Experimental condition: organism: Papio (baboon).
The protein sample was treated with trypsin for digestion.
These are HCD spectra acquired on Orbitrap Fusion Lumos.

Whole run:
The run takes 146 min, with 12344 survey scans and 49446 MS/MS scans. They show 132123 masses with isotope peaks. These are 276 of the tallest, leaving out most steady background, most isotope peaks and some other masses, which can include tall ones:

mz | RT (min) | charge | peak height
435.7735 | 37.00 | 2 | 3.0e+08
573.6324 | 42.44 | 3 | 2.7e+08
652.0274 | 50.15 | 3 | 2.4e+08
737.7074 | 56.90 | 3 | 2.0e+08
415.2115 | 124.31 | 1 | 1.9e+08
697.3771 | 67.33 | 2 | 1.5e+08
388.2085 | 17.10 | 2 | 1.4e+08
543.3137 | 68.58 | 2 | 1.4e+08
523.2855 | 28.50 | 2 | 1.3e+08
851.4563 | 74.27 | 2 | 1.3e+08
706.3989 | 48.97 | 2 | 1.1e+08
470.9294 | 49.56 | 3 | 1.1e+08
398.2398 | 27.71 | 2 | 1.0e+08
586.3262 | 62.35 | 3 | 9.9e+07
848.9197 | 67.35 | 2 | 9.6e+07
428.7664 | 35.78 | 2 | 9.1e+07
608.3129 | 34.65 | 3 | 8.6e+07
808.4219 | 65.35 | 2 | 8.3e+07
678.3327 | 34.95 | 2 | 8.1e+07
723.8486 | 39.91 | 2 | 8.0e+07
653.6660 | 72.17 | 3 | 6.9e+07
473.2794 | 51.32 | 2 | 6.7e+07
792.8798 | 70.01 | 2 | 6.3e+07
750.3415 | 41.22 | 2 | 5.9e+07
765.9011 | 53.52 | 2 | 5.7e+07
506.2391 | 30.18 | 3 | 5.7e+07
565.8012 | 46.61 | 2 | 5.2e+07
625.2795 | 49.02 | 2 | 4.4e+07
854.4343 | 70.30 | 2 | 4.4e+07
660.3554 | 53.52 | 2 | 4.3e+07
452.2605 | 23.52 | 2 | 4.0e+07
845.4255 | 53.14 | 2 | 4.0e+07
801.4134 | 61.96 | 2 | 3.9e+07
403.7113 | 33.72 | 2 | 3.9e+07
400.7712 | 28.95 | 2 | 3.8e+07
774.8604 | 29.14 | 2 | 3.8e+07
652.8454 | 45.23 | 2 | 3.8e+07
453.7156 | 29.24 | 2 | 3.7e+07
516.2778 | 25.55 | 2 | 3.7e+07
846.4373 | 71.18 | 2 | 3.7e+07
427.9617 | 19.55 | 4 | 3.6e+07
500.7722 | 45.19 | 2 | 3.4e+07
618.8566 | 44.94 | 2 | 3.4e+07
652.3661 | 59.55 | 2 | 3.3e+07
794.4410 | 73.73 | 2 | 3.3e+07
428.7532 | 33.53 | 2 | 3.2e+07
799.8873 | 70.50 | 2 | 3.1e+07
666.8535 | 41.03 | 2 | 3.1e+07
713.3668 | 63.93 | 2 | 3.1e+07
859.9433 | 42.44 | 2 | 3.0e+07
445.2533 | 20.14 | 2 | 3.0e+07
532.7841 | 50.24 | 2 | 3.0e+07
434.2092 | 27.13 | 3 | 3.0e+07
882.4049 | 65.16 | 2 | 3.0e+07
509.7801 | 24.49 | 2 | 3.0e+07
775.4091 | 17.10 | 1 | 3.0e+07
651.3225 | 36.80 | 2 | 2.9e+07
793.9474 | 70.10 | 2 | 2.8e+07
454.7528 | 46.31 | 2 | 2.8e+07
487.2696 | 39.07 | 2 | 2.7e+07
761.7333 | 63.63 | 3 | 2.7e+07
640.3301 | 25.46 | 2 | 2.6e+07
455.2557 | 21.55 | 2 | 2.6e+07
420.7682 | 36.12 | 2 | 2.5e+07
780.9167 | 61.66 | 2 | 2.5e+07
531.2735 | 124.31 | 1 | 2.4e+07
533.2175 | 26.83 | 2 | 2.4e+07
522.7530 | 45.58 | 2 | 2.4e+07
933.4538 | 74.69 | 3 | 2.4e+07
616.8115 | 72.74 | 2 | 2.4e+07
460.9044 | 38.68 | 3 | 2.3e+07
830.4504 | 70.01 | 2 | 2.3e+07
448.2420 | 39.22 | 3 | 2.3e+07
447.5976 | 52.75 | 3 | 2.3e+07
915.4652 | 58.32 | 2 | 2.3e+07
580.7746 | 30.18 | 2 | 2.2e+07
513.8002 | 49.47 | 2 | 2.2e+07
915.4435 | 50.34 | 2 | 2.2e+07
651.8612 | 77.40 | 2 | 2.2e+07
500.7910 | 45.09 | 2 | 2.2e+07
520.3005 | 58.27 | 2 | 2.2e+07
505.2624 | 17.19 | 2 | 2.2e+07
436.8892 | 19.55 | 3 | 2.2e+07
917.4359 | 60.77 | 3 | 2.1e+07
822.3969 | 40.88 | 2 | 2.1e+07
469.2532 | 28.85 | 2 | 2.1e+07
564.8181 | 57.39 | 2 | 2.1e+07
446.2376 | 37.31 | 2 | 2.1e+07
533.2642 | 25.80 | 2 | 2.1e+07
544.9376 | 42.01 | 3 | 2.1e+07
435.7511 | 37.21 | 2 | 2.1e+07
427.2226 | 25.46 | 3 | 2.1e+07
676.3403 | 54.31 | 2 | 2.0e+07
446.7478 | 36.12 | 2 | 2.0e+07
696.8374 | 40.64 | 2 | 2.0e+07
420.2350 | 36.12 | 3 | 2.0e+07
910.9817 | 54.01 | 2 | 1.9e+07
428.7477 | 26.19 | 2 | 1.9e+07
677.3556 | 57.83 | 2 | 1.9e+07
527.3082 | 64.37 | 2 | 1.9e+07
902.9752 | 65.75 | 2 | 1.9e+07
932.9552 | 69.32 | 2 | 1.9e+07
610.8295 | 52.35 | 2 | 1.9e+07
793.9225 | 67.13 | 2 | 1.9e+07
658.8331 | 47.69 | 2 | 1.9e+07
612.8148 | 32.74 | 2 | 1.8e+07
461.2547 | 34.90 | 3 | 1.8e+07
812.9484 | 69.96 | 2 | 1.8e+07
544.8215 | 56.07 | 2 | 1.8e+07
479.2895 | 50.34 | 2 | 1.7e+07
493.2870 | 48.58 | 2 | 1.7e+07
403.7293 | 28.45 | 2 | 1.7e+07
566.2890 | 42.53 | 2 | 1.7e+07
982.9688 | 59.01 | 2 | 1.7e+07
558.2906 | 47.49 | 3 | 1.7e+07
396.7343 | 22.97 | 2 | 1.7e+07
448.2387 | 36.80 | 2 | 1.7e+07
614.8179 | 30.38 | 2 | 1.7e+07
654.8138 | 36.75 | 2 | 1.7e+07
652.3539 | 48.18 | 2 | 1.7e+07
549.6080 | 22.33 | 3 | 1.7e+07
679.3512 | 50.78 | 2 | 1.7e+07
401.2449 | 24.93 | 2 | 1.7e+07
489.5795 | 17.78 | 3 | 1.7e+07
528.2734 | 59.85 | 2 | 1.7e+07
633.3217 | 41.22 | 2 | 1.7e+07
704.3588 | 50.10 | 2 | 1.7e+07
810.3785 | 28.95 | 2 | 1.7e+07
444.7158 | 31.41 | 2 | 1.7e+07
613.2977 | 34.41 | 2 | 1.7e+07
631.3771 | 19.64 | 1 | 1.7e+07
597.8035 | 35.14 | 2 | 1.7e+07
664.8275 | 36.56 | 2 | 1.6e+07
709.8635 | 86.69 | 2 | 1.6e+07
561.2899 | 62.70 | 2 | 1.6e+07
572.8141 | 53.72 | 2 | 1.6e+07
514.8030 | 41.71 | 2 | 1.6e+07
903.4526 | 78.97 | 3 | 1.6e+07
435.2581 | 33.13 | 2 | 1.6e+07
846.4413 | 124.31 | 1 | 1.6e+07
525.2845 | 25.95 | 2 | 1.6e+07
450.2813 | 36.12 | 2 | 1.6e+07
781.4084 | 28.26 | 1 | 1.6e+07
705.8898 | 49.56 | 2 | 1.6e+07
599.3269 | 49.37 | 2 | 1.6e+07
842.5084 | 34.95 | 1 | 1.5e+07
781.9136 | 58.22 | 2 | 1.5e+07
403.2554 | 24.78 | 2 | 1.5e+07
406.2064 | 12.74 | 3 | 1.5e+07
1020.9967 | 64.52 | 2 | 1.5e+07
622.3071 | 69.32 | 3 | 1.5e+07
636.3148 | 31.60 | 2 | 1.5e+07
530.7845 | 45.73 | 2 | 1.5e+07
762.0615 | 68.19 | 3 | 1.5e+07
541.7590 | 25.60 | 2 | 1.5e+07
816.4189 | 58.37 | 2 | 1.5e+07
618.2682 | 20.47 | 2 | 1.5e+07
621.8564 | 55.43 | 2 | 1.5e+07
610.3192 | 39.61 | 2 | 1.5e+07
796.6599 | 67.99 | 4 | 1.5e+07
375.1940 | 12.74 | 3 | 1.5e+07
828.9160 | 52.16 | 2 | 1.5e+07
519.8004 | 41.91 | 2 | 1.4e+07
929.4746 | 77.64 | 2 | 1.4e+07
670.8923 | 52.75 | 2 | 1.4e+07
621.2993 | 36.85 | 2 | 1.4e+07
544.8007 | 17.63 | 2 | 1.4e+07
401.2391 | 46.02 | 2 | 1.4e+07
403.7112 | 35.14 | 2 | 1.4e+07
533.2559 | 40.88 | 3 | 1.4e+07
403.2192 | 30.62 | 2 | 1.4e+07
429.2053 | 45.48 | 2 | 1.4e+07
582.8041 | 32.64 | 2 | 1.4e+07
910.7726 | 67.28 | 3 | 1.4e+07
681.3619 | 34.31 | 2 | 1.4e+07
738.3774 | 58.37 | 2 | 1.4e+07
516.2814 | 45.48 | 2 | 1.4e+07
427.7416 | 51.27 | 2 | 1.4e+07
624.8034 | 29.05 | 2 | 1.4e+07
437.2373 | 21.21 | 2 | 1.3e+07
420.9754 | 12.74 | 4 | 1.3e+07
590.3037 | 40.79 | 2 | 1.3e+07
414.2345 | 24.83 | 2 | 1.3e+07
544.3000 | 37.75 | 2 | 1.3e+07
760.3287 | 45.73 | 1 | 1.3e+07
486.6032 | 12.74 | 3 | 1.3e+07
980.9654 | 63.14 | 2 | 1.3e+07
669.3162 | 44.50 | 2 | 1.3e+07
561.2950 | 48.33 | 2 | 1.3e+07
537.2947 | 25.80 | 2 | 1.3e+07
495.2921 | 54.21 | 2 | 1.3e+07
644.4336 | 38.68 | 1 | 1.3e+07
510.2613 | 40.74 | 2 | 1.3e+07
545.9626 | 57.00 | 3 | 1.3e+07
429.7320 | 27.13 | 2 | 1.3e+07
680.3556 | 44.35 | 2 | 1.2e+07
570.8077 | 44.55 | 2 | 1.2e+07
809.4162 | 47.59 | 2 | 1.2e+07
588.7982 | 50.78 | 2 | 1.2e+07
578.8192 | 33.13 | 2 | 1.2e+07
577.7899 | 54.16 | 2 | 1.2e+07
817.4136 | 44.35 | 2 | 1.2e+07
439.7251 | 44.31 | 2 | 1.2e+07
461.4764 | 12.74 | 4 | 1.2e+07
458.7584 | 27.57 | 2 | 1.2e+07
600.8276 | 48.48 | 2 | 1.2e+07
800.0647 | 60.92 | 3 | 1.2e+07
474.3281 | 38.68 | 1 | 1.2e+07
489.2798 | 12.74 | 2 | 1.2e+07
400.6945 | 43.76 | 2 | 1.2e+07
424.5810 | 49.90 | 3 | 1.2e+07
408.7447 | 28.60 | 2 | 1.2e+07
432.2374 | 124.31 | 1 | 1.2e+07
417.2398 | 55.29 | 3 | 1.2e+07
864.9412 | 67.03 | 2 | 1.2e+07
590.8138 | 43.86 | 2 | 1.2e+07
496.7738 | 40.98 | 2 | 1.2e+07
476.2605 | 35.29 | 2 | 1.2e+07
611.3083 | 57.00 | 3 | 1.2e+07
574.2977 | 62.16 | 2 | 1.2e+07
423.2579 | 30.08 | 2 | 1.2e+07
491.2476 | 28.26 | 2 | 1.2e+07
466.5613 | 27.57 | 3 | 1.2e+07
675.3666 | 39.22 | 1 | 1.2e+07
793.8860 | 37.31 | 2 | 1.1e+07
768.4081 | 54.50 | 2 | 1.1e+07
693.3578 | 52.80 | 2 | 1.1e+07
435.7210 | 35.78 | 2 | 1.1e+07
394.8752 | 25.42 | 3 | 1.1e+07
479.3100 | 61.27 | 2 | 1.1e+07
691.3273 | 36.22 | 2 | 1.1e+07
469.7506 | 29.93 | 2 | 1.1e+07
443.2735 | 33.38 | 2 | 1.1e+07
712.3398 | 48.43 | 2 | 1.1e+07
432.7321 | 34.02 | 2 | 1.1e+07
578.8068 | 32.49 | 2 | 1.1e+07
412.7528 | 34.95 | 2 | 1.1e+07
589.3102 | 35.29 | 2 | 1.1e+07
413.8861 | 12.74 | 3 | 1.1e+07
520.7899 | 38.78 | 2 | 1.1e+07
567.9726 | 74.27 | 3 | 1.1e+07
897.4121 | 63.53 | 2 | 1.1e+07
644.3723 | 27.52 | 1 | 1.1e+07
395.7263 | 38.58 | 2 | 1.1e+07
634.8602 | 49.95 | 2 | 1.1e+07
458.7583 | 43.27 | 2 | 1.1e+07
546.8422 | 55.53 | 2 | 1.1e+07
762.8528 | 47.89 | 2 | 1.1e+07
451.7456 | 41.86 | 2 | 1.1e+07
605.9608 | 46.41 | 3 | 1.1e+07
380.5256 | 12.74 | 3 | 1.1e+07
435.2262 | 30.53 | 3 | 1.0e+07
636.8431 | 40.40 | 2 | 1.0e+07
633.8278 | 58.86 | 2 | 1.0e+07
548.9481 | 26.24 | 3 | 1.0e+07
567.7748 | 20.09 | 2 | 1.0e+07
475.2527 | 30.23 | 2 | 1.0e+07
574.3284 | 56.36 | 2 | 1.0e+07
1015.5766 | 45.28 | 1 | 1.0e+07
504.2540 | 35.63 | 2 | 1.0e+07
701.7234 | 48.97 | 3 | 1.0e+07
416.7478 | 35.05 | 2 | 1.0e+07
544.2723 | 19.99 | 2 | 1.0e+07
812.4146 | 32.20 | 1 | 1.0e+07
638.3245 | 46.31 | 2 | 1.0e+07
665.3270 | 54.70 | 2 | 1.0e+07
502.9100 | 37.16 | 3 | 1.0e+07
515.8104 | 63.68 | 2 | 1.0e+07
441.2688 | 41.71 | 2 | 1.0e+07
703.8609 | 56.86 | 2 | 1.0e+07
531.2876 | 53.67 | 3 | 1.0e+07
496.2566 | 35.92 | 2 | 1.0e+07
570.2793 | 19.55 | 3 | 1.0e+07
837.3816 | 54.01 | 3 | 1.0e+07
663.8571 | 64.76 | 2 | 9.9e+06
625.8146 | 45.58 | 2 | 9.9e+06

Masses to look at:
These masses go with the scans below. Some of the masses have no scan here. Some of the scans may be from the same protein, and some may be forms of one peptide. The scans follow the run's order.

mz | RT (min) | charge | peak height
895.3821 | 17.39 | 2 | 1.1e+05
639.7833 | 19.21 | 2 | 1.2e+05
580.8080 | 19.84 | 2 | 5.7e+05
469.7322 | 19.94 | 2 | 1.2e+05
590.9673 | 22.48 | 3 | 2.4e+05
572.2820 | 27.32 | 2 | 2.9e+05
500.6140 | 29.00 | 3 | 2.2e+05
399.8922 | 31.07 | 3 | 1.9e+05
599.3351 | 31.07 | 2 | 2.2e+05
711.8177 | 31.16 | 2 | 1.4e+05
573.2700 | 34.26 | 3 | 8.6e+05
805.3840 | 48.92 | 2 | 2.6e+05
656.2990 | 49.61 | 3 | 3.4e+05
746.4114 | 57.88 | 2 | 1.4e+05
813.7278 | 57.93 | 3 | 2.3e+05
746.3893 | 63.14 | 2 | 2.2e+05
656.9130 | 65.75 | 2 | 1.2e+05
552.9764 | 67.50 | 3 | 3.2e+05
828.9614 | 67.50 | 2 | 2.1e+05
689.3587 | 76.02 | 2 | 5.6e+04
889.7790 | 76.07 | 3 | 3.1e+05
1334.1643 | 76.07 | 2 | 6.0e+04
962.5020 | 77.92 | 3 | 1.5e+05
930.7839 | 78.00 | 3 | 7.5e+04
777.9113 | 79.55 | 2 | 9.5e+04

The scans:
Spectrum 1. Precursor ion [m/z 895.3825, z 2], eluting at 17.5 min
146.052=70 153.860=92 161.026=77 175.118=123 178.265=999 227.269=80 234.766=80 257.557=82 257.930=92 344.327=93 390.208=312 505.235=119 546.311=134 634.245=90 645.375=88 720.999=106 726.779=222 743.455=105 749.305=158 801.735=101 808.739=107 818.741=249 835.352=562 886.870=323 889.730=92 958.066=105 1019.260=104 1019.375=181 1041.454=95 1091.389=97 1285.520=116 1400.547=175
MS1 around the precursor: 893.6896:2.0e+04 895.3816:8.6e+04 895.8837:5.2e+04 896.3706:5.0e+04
Ions assigned: 175.118 y1, 390.208 y4, 505.235 y5, 749.305 y7, 1041.454 b11, 1285.520 b13, 1400.547 b14, 886.870 prec-NH3++
Proposed peptide: RASPAEGAGEDEDDGASR
Conf.: 60%
From: Solute carrier family 8 member A2 (SLC8A2, A0A0A0MXD4, Papio anubis), if the peptide is right

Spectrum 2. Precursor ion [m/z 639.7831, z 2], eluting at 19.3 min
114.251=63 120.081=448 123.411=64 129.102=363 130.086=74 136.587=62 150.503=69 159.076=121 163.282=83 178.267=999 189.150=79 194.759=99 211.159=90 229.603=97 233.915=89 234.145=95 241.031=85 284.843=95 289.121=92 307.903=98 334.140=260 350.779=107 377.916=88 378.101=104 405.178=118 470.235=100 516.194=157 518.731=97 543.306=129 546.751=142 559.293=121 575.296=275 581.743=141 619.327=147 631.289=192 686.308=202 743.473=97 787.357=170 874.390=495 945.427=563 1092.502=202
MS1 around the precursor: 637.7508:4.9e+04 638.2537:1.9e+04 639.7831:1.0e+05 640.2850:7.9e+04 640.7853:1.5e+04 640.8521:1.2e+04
Ions assigned: 470.235 y4, 686.308 y6, 787.357 y7, 874.390 y8, 945.427 y9, 1092.502 y10, 546.751 y10++, 334.140 b3, 405.178 b4, 129.102 y1-H2O, 130.086 y1-NH3, 159.076 a2, 120.081 immonium F
Proposed peptide: DAFASTSEGHEK
Conf.: 99%
From: Family with sequence similarity 169 member A (FAM169A, A0A096MRY1, Papio anubis)

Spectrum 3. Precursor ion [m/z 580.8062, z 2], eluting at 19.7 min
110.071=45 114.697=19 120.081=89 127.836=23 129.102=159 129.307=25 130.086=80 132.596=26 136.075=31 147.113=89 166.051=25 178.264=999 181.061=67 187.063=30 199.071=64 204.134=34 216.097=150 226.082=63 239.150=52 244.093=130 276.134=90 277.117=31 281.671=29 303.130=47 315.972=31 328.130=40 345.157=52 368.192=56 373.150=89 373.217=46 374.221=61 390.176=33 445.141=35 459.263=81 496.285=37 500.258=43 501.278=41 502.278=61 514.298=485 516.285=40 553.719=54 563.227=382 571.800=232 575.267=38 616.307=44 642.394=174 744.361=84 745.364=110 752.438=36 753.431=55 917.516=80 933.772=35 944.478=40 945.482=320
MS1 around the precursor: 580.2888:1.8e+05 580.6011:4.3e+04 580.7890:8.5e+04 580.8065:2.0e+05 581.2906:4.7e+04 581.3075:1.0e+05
Ions assigned: no assignments
Proposed peptide: no reliable match
Part of the spectrum fits: SQSLQDQPTR [z=2] - 216.097 b2, 303.130 b3, 373.217 y3, 501.278 y4, 616.307 y5, 744.361 y6, 944.478 y8

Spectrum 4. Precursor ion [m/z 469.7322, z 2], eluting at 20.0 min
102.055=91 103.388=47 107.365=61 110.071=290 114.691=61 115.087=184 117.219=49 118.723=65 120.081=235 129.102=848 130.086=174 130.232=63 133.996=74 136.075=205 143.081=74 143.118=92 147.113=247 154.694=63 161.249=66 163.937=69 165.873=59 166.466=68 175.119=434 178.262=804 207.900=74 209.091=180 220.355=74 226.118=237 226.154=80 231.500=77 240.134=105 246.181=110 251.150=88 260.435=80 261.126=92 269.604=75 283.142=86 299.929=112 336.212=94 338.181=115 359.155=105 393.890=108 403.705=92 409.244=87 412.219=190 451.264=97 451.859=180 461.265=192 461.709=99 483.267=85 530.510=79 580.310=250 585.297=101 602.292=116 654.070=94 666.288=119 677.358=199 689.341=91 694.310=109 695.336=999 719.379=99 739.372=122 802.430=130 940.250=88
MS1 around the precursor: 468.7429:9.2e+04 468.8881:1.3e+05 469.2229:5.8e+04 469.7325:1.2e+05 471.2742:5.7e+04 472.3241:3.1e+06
Ions assigned: 175.119 y1, 338.181 y2, 451.264 y3, 580.310 y4, 695.336 y5, 412.219 y6++, 359.155 b3, 403.705 y6-NH3++, 226.118 b2-H2O, 102.055 immonium E, 136.075 immonium Y
Proposed peptide: DKDELYR
Conf.: 99%
From: Chromosome 6 open reading frame 136 (C6orf136, A0A2I3M916, Papio anubis)

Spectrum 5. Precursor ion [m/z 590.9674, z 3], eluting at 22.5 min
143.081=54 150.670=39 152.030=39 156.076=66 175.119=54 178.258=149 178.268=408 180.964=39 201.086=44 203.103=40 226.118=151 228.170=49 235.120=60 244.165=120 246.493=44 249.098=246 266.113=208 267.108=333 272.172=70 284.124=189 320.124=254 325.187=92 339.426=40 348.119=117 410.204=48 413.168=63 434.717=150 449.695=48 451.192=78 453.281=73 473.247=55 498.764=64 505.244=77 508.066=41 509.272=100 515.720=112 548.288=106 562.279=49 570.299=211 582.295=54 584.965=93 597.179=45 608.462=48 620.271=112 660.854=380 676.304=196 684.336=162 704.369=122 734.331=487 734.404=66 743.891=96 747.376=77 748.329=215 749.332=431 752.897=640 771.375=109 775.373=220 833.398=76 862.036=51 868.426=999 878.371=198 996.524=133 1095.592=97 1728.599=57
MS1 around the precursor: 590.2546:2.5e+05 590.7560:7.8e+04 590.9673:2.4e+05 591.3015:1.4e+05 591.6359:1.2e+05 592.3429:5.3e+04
Ions assigned: 175.119 y1, 272.172 y2, 473.247 y4, 570.299 y5, 684.336 y6, 771.375 y7, 868.426 y8, 434.717 y8++, 996.524 y9, 498.764 y9++, 1095.592 y10, 660.854 y12++, 704.369 y13++, 752.897 y14++, 267.108 b2, 451.192 b4, 676.304 b6, 775.373 b7, 743.891 y14-H2O++, 249.098 b2-H2O, 747.376 a7, 584.965 prec-H2O+++, 226.118 internal PQ, 228.170 internal VK, 235.120 internal HP, 325.187 internal PQV, 410.204 internal PSPQ, 453.281 internal PQVK, 509.272 internal PSPQV
Proposed peptide: (ac)-SHPSPQVKPSNPSNPR
Conf.: 99%
From: Peptidyl-prolyl cis-trans isomerase D (A0A096N788, Papio anubis)

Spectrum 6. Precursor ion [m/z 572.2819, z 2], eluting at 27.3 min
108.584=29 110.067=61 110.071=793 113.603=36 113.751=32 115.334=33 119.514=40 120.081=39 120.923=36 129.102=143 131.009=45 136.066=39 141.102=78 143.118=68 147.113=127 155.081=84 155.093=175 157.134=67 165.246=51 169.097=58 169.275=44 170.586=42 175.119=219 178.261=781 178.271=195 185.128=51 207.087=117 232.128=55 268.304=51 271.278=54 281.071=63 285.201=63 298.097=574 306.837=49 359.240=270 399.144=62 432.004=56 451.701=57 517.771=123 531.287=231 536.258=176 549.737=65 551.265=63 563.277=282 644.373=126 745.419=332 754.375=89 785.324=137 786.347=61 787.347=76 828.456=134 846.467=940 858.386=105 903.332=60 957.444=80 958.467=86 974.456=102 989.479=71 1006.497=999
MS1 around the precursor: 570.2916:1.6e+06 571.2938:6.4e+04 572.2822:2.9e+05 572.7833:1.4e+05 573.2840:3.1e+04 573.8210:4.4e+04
Ions assigned: 175.119 y1, 359.240 y3, 531.287 y5, 644.373 y6, 745.419 y7, 846.467 y8, 1006.497 y9, 298.097 b2, 399.144 b3, 785.324 b7, 828.456 y8-H2O, 989.479 y9-NH3, 563.277 prec-H2O++, 157.134 internal AL-CO, 185.128 internal AL, 110.071 immonium H
Proposed peptide: HC(cam)TTLGDALR
Conf.: 99%
From: Phospholipid-transporting ATPase (ATP8A1, A0A2I3LYV0, Papio anubis)

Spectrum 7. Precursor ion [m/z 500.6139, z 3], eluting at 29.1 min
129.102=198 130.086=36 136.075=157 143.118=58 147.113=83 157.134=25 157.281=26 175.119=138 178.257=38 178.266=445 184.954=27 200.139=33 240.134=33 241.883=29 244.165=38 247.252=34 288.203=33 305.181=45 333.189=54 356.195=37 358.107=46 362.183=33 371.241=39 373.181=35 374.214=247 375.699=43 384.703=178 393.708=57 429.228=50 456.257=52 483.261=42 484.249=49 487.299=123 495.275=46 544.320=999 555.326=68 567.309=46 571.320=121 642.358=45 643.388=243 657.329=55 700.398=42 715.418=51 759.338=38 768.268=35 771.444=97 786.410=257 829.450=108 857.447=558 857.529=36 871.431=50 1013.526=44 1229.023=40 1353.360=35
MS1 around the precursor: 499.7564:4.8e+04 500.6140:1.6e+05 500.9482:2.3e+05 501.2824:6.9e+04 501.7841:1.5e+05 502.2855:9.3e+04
Ions assigned: 175.119 y1, 374.214 y3, 487.299 y4, 544.320 y5, 643.388 y6, 771.444 y8, 456.257 b4, 555.326 b5, 642.358 b6, 786.410 b8, 393.708 b8++, 857.447 b9, 429.228 b9++, 356.195 b7-H2O++, 384.703 b8-H2O++, 829.450 a9
Proposed peptide: TRPTVSSGAVGLAQR
Conf.: 99%
From: Medium-chain specific acyl-CoA dehydrogenase, mitochondrial (ACADM, A0A096MU11, Papio anubis)

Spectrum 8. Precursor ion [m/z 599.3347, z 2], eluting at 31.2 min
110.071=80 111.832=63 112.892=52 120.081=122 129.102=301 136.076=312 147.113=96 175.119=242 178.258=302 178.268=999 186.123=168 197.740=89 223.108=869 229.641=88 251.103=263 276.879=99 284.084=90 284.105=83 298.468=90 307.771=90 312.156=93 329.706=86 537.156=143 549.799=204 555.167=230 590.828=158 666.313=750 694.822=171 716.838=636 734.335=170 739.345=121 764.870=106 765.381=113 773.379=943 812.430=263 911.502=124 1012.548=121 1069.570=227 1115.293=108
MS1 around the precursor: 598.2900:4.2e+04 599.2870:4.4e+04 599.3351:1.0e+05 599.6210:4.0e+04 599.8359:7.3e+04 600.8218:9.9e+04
Ions assigned: 175.119 y1, 812.430 y6, 911.502 y7, 1012.548 y8, 1069.570 y9, 186.123 b2, 590.828 prec-NH3++, 136.076 immonium Y
Proposed peptide: KGTVYLTPYR
Conf.: 99%
From: WW domain binding protein 2 (WBP2, A0A096NSZ1, Papio anubis)

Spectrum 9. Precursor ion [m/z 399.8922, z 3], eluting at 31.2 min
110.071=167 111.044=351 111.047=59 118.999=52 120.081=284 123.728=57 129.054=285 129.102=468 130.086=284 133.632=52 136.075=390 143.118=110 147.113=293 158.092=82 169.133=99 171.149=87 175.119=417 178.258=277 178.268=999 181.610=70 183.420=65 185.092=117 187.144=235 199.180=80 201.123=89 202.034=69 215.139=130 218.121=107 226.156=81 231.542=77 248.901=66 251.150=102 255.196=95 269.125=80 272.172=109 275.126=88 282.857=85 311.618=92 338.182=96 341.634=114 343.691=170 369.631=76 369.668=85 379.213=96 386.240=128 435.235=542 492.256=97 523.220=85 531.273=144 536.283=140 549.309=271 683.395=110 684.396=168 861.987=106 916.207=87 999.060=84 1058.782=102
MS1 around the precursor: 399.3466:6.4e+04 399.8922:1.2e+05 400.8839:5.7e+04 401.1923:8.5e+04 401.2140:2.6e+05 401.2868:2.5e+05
Ions assigned: 175.119 y1, 338.182 y2, 435.235 y3, 218.121 y3++, 536.283 y4, 386.240 b4, 158.092 y1-NH3, 136.075 immonium Y
Proposed peptide: KGTVYLTPYR
Conf.: 99%
From: WW domain binding protein 2 (WBP2, A0A096NSZ1, Papio anubis)

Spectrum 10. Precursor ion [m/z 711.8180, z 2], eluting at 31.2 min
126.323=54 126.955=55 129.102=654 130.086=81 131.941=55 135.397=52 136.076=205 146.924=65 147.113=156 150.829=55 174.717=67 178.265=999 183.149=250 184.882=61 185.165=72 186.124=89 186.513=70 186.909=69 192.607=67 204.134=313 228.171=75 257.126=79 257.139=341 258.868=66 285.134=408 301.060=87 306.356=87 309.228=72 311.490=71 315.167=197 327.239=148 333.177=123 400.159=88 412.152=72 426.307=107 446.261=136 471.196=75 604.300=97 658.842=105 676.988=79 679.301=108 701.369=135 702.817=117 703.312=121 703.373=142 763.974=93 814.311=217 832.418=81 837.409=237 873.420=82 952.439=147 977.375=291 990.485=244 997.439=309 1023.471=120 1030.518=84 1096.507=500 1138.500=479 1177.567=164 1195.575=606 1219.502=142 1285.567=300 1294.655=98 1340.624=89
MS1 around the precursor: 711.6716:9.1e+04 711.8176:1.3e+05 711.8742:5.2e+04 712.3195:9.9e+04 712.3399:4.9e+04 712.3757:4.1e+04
Ions assigned: 147.113 y1, 204.134 y2, 333.177 y3, 446.261 y4, 837.409 y8, 952.439 y9, 1023.471 y10, 1138.500 y11, 1285.567 y12, 285.134 b2, 400.159 b3, 471.196 b4, 814.311 b8, 977.375 b9, 1219.502 b11, 129.102 y1-H2O, 130.086 y1-NH3, 186.124 y2-H2O, 315.167 y3-H2O, 257.139 a2, 702.817 prec-H2O++, 136.076 immonium Y, 703.312 prec-H2O++ M+1
Proposed peptide: HFDADGNGYIEGK
Conf.: 99%
From: Calbindin 2 (CALB2, A0A2I3N0D7, Papio anubis)

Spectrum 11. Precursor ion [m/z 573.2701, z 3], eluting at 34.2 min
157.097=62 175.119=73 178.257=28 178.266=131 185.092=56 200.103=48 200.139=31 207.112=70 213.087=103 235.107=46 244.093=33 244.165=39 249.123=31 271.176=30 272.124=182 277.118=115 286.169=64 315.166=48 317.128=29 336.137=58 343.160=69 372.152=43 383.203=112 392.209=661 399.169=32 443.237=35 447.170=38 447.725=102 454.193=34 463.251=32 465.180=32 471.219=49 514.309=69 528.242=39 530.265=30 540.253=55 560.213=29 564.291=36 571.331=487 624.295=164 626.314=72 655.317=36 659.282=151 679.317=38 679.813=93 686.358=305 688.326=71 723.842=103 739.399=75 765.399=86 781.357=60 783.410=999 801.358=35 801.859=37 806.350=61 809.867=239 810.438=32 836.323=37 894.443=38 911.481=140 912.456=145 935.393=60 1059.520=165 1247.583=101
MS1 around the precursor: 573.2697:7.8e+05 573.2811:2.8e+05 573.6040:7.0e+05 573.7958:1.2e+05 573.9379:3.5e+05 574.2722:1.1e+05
Ions assigned: 244.165 y2, 514.309 y5, 571.331 y6, 286.169 y6++, 686.358 y7, 783.410 y8, 392.209 y8++, 912.456 y9, 1059.520 y10, 530.265 y10++, 1247.583 y12, 624.295 y12++, 688.326 y13++, 723.842 y14++, 781.357 y15++, 809.867 y16++, 157.097 b2, 272.124 b3, 343.160 b4, 471.219 b5, 528.242 b6, 659.282 b7, 806.350 b8, 935.393 b9, 765.399 y8-H2O, 383.203 y8-H2O++, 894.443 y9-H2O, 447.725 y9-H2O++, 679.317 y13-H2O++, 679.813 y13-NH3++, 801.358 y16-NH3++, 454.193 b5-NH3, 315.166 a4, 185.092 internal PD-CO, 200.103 internal AQ, 213.087 internal PD, 244.093 internal GDA, 249.123 internal FE-CO, 277.118 internal FE, 317.128 internal QGM, 336.137 internal GMF, 372.152 internal GDAQ, 465.180 internal GMFE, 540.253 internal PDGGGR, 801.859 y16-NH3++ M+1
Proposed peptide: VGDAQGMFEPDGGGRPK
Conf.: 99%
From: Solute carrier family 8 member A2 (SLC8A2, A0A0A0MXD4, Papio anubis)
Probably mixed in: YATALYSAASK [z=2] - 235.107 b2, 463.251 y5, 626.314 y6, 739.399 y7, 810.438 y8, 911.481 y9

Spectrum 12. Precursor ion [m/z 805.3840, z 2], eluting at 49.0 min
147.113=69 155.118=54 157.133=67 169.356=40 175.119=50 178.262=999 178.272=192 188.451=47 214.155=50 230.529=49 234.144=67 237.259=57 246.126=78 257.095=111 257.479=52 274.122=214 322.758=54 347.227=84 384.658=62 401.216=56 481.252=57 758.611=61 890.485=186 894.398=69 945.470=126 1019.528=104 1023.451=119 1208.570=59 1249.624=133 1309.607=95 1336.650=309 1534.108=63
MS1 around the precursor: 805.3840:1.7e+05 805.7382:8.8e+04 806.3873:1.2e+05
Ions assigned: 147.113 y1, 234.144 y2, 347.227 y3, 890.485 y8, 1019.528 y9, 1249.624 y11, 1336.650 y12, 274.122 b2, 246.126 a2
Proposed peptide: LC(cam)STEEETAELLSK
Conf.: 99%
From: Inositol polyphosphate 1-phosphatase (INPP1, A0A096NMQ4, Papio anubis)

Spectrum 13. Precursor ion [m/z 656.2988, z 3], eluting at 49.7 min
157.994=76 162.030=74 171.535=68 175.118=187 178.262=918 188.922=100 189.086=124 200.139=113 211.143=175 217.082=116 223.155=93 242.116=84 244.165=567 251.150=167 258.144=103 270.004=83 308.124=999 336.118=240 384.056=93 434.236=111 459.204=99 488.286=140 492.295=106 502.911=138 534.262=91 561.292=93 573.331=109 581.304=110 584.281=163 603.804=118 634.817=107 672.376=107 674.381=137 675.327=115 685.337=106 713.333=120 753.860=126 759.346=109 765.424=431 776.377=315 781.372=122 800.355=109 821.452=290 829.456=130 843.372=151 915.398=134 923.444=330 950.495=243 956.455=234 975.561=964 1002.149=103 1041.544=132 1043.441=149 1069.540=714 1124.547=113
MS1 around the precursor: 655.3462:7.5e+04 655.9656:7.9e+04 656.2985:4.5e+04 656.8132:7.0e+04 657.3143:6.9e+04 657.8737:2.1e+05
Ions assigned: 561.292 y5, 675.327 y6, 776.377 y7, 923.444 y8, 251.150 b2, 584.281 b5, 800.355 b7, 1043.441 b9, 258.144 y2-H2O, 759.346 y7-NH3, 223.155 a2
Proposed peptide: HIFGEESNEFTNDLGEK as its M+1 isotope
Conf.: 99%
From: Inositol polyphosphate 1-phosphatase (INPP1, A0A096NMQ4, Papio anubis)

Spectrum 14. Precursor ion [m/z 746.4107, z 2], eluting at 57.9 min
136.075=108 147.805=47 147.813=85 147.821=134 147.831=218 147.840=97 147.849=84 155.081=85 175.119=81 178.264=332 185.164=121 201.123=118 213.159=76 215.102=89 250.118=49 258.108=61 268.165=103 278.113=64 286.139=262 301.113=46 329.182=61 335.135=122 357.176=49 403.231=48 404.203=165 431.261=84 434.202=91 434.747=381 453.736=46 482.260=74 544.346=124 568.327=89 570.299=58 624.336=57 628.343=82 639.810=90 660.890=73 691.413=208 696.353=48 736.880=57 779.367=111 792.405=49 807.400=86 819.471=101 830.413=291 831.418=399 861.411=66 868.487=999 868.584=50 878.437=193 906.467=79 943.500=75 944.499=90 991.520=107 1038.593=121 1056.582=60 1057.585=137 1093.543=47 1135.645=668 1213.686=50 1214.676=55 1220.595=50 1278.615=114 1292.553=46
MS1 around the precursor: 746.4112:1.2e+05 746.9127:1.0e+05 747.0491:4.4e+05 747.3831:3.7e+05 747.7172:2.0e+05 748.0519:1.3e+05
Ions assigned: 175.119 y1, 868.487 y8, 434.747 y8++, 1038.593 y10, 1135.645 y11, 568.327 y11++, 215.102 b2, 286.139 b3, 357.176 b4, 624.336 b7, 329.182 a4, 258.108 internal DAA, 268.165 internal PGI
Proposed peptide: VDAAPGIPPAVESLR
Conf.: 90%
From: Tubulin-specific chaperone C (TBCC, A0A096MKM5, Papio anubis)
Probably mixed in: NYGVIIPYPPSNR [z=2] - 278.113 b2, 335.135 b3, 434.202 b4, 570.299 y5, 830.413 y7, 943.500 y8, 1056.582 y9

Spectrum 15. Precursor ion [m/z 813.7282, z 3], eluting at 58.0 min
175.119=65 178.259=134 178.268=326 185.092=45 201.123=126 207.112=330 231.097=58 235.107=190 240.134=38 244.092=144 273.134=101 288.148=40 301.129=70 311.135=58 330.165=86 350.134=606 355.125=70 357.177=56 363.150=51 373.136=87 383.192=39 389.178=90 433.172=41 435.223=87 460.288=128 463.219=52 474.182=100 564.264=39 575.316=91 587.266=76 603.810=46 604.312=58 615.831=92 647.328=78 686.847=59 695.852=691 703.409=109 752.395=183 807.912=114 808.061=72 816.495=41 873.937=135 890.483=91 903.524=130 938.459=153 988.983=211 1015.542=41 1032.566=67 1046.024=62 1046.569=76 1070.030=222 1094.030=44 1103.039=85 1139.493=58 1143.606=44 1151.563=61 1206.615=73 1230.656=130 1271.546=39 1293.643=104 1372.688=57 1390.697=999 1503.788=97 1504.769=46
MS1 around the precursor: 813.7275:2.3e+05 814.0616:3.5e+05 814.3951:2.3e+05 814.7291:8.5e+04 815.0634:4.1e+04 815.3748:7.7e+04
Ions assigned: 175.119 y1, 460.288 y4, 575.316 y5, 703.409 y6, 816.495 y7, 903.524 y8, 1206.615 y10, 603.810 y10++, 1293.643 y11, 647.328 y11++, 1390.697 y12, 695.852 y12++, 1503.788 y13, 752.395 y13++, 873.937 y15++, 938.459 y16++, 988.983 y17++, 1103.039 y19++, 235.107 b2, 350.134 b3, 463.219 b4, 564.264 b5, 1372.688 y12-H2O, 686.847 y12-H2O++, 807.912 y14-NH3++, 1094.030 y19-H2O++, 207.112 a2, 435.223 a4, 185.092 internal PS, 201.123 internal SL, 231.097 internal TE, 244.092 internal DQ, 330.165 internal DLT, 355.125 internal EDQ-H2O, 357.177 internal DQL, 373.136 internal EDQ, 474.182 internal TEDQ, 604.312 y10++ M+1
Proposed peptide: YADLTEDQLPSC(cam)E(me)SLKDTIAR
Conf.: 90%
From: Phosphoglycerate mutase (PGAM1, A0A096P603, Papio anubis)

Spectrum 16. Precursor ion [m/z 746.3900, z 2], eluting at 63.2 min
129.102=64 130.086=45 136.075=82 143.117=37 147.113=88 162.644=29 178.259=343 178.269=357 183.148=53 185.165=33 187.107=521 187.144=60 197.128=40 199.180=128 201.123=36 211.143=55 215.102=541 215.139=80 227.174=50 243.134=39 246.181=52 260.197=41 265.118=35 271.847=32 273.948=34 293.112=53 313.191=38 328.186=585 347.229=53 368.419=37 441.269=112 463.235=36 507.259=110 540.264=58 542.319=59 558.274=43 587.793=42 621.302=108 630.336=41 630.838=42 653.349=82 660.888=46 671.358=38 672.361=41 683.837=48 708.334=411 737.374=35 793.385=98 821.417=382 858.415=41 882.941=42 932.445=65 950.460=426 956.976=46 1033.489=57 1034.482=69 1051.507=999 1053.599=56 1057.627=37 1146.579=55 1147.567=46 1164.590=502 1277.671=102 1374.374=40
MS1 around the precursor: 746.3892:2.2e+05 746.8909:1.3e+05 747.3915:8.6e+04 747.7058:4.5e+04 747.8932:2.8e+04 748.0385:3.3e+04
Ions assigned: 147.113 y1, 246.181 y2, 347.229 y3, 507.259 y4, 621.302 y5, 708.334 y6, 821.417 y7, 950.460 y8, 1051.507 y9, 1164.590 y10, 1277.671 y11, 215.102 b2, 328.186 b3, 441.269 b4, 542.319 b5, 671.358 b6, 129.102 y1-H2O, 130.086 y1-NH3, 932.445 y8-H2O, 1033.489 y9-H2O, 1034.482 y9-NH3, 1146.579 y10-H2O, 1147.567 y10-NH3, 630.336 y11-H2O++, 653.349 b6-H2O, 187.107 a2, 187.144 internal LT-CO, 197.128 internal LT-H2O, 199.180 internal LL-CO, 201.123 internal LS, 215.139 internal LT, 227.174 internal LL, 243.134 internal EL, 630.838 y11-H2O++ M+1
Proposed peptide: DVLLTELSNC(cam)TVK
Conf.: 99%
From: Tubulin-specific chaperone C (TBCC, A0A096MKM5, Papio anubis)

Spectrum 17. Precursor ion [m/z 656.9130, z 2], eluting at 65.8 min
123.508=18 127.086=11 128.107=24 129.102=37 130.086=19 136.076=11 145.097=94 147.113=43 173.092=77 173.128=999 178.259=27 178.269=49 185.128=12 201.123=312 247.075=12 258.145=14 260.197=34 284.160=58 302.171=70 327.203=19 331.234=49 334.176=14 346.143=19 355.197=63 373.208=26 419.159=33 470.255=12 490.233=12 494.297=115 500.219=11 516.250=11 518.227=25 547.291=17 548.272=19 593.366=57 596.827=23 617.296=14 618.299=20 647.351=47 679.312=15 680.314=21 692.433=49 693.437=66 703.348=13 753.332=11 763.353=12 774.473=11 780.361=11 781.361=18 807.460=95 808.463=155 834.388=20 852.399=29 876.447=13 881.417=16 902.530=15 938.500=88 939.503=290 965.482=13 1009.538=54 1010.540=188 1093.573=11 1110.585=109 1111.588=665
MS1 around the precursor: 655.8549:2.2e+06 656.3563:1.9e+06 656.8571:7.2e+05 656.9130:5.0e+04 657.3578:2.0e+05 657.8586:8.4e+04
Ions assigned: 147.113 y1, 774.473 y7, 902.530 y8, 185.128 b2, 129.102 y1-H2O, 130.086 y1-NH3
Proposed peptide: LALIQLQISSVK
Conf.: 90%
From: Omega-amidase NIT2 (A0A2I3M134, Papio anubis)
Probably mixed in: TVTAMDVVYALK [z=2] - 201.123 b2, 260.197 y2, 302.171 b3, 331.234 y3, 373.208 b4, 494.297 y4, 593.366 y5, 692.433 y6, 807.460 y7, 938.500 y8, 1009.538 y9, 1110.585 y10

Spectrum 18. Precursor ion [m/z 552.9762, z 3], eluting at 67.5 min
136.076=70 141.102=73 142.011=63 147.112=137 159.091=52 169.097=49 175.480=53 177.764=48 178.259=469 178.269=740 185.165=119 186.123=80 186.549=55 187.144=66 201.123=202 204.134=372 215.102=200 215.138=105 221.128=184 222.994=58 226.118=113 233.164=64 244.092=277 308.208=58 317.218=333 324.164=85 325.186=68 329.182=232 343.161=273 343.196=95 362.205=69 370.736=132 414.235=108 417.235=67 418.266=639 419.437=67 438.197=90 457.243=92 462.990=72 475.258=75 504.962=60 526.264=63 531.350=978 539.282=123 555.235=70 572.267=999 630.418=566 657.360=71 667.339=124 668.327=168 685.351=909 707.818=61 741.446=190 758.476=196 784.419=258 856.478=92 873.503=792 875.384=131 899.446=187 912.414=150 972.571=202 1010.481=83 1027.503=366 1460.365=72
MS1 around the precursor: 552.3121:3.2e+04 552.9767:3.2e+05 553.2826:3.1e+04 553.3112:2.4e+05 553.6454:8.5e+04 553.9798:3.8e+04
Ions assigned: 147.112 y1, 204.134 y2, 317.218 y3, 418.266 y4, 531.350 y5, 630.418 y6, 758.476 y7, 873.503 y8, 972.571 y9, 343.196 b3, 457.243 b4, 572.267 b5, 685.351 b6, 784.419 b7, 899.446 b8, 1027.503 b9, 186.123 y2-H2O, 201.123 y4-NH3++, 741.446 y7-NH3, 370.736 y7-H2O++, 856.478 y8-NH3, 226.118 b2-H2O, 325.186 b3-H2O, 555.235 b5-NH3, 667.339 b6-H2O, 668.327 b6-NH3, 1010.481 b9-NH3, 657.360 a6, 187.144 internal IT-CO, 215.102 internal VD, 215.138 internal IT, 244.092 internal DQ, 343.161 internal NDI
Proposed peptide: DKVNDIVDQVITIGK
Conf.: 99%
From: Glutamate receptor (GRIA2, A0A2I3LN27, Papio anubis)

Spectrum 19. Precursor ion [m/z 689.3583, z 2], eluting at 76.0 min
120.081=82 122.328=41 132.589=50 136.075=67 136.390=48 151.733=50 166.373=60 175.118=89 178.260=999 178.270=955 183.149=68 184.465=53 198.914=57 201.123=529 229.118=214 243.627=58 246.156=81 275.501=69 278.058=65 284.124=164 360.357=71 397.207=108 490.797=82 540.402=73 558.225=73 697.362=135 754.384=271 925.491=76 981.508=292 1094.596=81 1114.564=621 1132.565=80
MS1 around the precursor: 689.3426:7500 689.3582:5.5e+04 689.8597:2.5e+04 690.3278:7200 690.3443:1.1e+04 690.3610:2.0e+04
Ions assigned: 175.118 y1, 246.156 y2, 697.362 y7, 754.384 y8, 981.508 y11, 1094.596 y12, 284.124 b3, 397.207 b4, 1132.565 b13
Proposed peptide: PGELGGLGPGPAEAR
Conf.: 90%
From: Solute carrier family 8 member A2 (SLC8A2, A0A0A0MXD4, Papio anubis)

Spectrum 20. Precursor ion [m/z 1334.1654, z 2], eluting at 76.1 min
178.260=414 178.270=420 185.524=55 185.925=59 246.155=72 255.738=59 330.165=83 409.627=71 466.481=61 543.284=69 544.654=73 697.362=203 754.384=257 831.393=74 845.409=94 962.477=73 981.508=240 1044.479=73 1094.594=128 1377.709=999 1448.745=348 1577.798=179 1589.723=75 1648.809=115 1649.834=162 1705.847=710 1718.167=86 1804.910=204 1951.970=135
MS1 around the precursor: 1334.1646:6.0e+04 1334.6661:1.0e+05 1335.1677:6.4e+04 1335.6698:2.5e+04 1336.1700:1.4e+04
Relative to scan 19, this peptide measures about 1289.61 Da heavier. Shared peaks include that scan's y2, y7, y8, y11 and y12.
Ions assigned: 246.155 y2, 543.284 y5, 697.362 y7, 754.384 y8, 981.508 y11, 1094.594 y12, 1377.709 y15, 1448.745 y16, 1577.798 y17, 1648.809 y18, 1705.847 y19, 1804.910 y20, 1951.970 y21, 330.165 b3, 962.477 b9, 845.409 b8-H2O
Proposed peptide: SIELDGTFVGAEAPGELGGLGPGPAEAR
Conf.: 99%
From: Solute carrier family 8 member A2 (SLC8A2, A0A0A0MXD4, Papio anubis)

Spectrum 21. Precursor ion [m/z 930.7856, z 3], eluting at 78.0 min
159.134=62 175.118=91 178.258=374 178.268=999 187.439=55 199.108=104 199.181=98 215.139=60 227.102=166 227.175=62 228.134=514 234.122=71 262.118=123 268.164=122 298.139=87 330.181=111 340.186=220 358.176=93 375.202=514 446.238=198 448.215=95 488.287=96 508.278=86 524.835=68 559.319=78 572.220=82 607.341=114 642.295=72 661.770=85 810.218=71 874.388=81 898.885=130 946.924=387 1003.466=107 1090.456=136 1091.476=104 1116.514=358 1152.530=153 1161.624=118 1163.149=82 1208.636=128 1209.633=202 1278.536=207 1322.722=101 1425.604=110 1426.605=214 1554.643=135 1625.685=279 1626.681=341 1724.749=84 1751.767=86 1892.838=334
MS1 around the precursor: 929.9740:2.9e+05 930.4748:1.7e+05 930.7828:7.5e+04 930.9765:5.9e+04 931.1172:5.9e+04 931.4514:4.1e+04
Ions assigned: 175.118 y1, 448.215 y4, 642.295 y6, 874.388 y8, 1090.456 y10, 1278.536 y12, 1425.604 y13, 1554.643 y14, 1625.685 y15, 1724.749 y16, 1892.838 y18, 946.924 y18++, 1003.466 y19++, 1116.514 y21++, 228.134 b2, 375.202 b3, 488.287 b4, 559.319 b5, 358.176 b3-NH3, 199.108 internal PE-CO, 227.102 internal PE, 234.122 internal NF-CO, 262.118 internal NF, 268.164 internal PAV, 298.139 internal APE, 340.186 internal PEL, 446.238 internal NFLA, 508.278 internal PELPA, 607.341 internal PELPAV, 1626.681 y15 M+1
Proposed peptide: LNFLAPELPAVAEFSTSETMGHSADR
Conf.: 99%
From: Trifunctional enzyme subunit beta, mitochondrial (HADHB, A0A2I3MBU6, Papio anubis)

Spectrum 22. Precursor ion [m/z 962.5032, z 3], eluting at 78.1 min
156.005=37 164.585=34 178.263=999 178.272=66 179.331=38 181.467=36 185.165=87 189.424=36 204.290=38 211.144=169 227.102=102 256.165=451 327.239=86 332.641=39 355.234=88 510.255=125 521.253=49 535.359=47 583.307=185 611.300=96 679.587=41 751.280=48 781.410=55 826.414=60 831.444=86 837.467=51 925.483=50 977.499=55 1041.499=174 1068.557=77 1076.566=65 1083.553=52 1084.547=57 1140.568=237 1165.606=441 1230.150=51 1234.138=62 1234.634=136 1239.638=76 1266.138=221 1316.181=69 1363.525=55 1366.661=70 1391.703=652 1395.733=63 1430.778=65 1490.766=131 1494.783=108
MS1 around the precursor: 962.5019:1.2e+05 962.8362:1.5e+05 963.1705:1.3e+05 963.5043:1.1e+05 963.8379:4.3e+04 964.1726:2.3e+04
Ions assigned: 510.255 y4, 611.300 y5, 837.467 y7, 1068.557 y10, 1165.606 y11, 583.307 y11++, 1391.703 y13, 1490.766 y14, 1266.138 y24++, 256.165 b3, 355.234 b4, 1395.733 b14, 1494.783 b15, 1234.138 y24-CH4SO++, 327.239 a4, 227.102 internal PE, 1234.634 y24-CH4SO++ M+1
Proposed peptide: AALVGGTTM(ox)IIDHVVPEPGSSLLTSFEK
Conf.: 90%
From: Dihydropyrimidinase-related protein 1 (CRMP1, A0A2I3MUP5, Papio anubis)

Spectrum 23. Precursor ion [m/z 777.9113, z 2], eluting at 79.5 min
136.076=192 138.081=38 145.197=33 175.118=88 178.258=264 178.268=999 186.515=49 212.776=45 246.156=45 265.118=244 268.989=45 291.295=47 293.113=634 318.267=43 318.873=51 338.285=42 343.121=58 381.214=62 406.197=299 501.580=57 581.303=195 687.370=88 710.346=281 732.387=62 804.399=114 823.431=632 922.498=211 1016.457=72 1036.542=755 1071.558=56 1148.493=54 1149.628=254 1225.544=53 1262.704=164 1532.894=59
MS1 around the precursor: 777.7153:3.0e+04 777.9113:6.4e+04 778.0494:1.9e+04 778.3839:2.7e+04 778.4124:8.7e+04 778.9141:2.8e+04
Ions assigned: 175.118 y1, 246.156 y2, 581.303 y5, 710.346 y6, 823.431 y7, 922.498 y8, 1036.542 y9, 1149.628 y10, 1262.704 y11, 293.113 b2, 406.197 b3, 732.387 b6, 687.370 y12-H2O++, 265.118 a2, 136.076 immonium Y
Proposed peptide: YELLNVLEFTSAR
Conf.: 99%
From: Phospholipid-transporting ATPase (ATP8A1, A0A2I3LYV0, Papio anubis)

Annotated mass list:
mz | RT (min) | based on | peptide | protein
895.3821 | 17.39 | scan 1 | RASPAEGAGEDEDDGASR (uncertain) | SLC8A2, if the peptide is right
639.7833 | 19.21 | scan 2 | DAFASTSEGHEK | FAM169A
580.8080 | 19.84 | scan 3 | unknown | -
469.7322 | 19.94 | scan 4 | DKDELYR | C6orf136
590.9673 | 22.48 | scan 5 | (ac)-SHPSPQVKPSNPSNPR | Peptidyl-prolyl cis-trans isomerase D (A0A096N788)
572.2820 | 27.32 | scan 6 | HC(cam)TTLGDALR | ATP8A1
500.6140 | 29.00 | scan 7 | TRPTVSSGAVGLAQR | ACADM
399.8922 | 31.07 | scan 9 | KGTVYLTPYR | WBP2
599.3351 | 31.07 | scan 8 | KGTVYLTPYR | WBP2
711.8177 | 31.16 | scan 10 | HFDADGNGYIEGK | CALB2
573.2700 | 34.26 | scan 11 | VGDAQGMFEPDGGGRPK | SLC8A2
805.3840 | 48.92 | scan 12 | LC(cam)STEEETAELLSK | INPP1
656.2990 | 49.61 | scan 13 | HIFGEESNEFTNDLGEK as its M+1 isotope | INPP1
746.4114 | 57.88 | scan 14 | VDAAPGIPPAVESLR | TBCC
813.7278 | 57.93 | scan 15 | YADLTEDQLPSC(cam)E(me)SLKDTIAR | PGAM1
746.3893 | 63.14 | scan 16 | DVLLTELSNC(cam)TVK | TBCC
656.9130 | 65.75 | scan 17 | LALIQLQISSVK | Omega-amidase NIT2 (A0A2I3M134)
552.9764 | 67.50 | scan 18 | DKVNDIVDQVITIGK | GRIA2
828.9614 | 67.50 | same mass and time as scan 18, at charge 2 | DKVNDIVDQVITIGK | GRIA2
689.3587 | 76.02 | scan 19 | PGELGGLGPGPAEAR | SLC8A2
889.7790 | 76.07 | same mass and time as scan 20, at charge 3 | SIELDGTFVGAEAPGELGGLGPGPAEAR | SLC8A2
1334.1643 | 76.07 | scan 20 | SIELDGTFVGAEAPGELGGLGPGPAEAR | SLC8A2
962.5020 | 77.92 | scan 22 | AALVGGTTM(ox)IIDHVVPEPGSSLLTSFEK | CRMP1
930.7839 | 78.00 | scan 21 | LNFLAPELPAVAEFSTSETMGHSADR | HADHB
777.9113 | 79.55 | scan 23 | YELLNVLEFTSAR | ATP8A1

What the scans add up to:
- Scans 6 and 23: 2 peptides of Phospholipid-transporting ATPase (ATP8A1, A0A2I3LYV0, Papio anubis). These scans cover residues 616-628 and 801-810 of its 1239 residues.
- Scans 11, 19 and 20: 3 peptides of Solute carrier family 8 member A2 (SLC8A2, A0A0A0MXD4, Papio anubis). These scans cover residues 440-467 and 648-664 of its 1082 residues. Scan 1 may belong here too.
- Scans 12 and 13: 2 peptides of Inositol polyphosphate 1-phosphatase (INPP1, A0A096NMQ4, Papio anubis). These scans cover residues 75-91 and 96-109 of its 399 residues.
- Scans 14 and 16: 2 peptides of Tubulin-specific chaperone C (TBCC, A0A096MKM5, Papio anubis). These scans cover residues 152-166 and 205-217 of its 346 residues.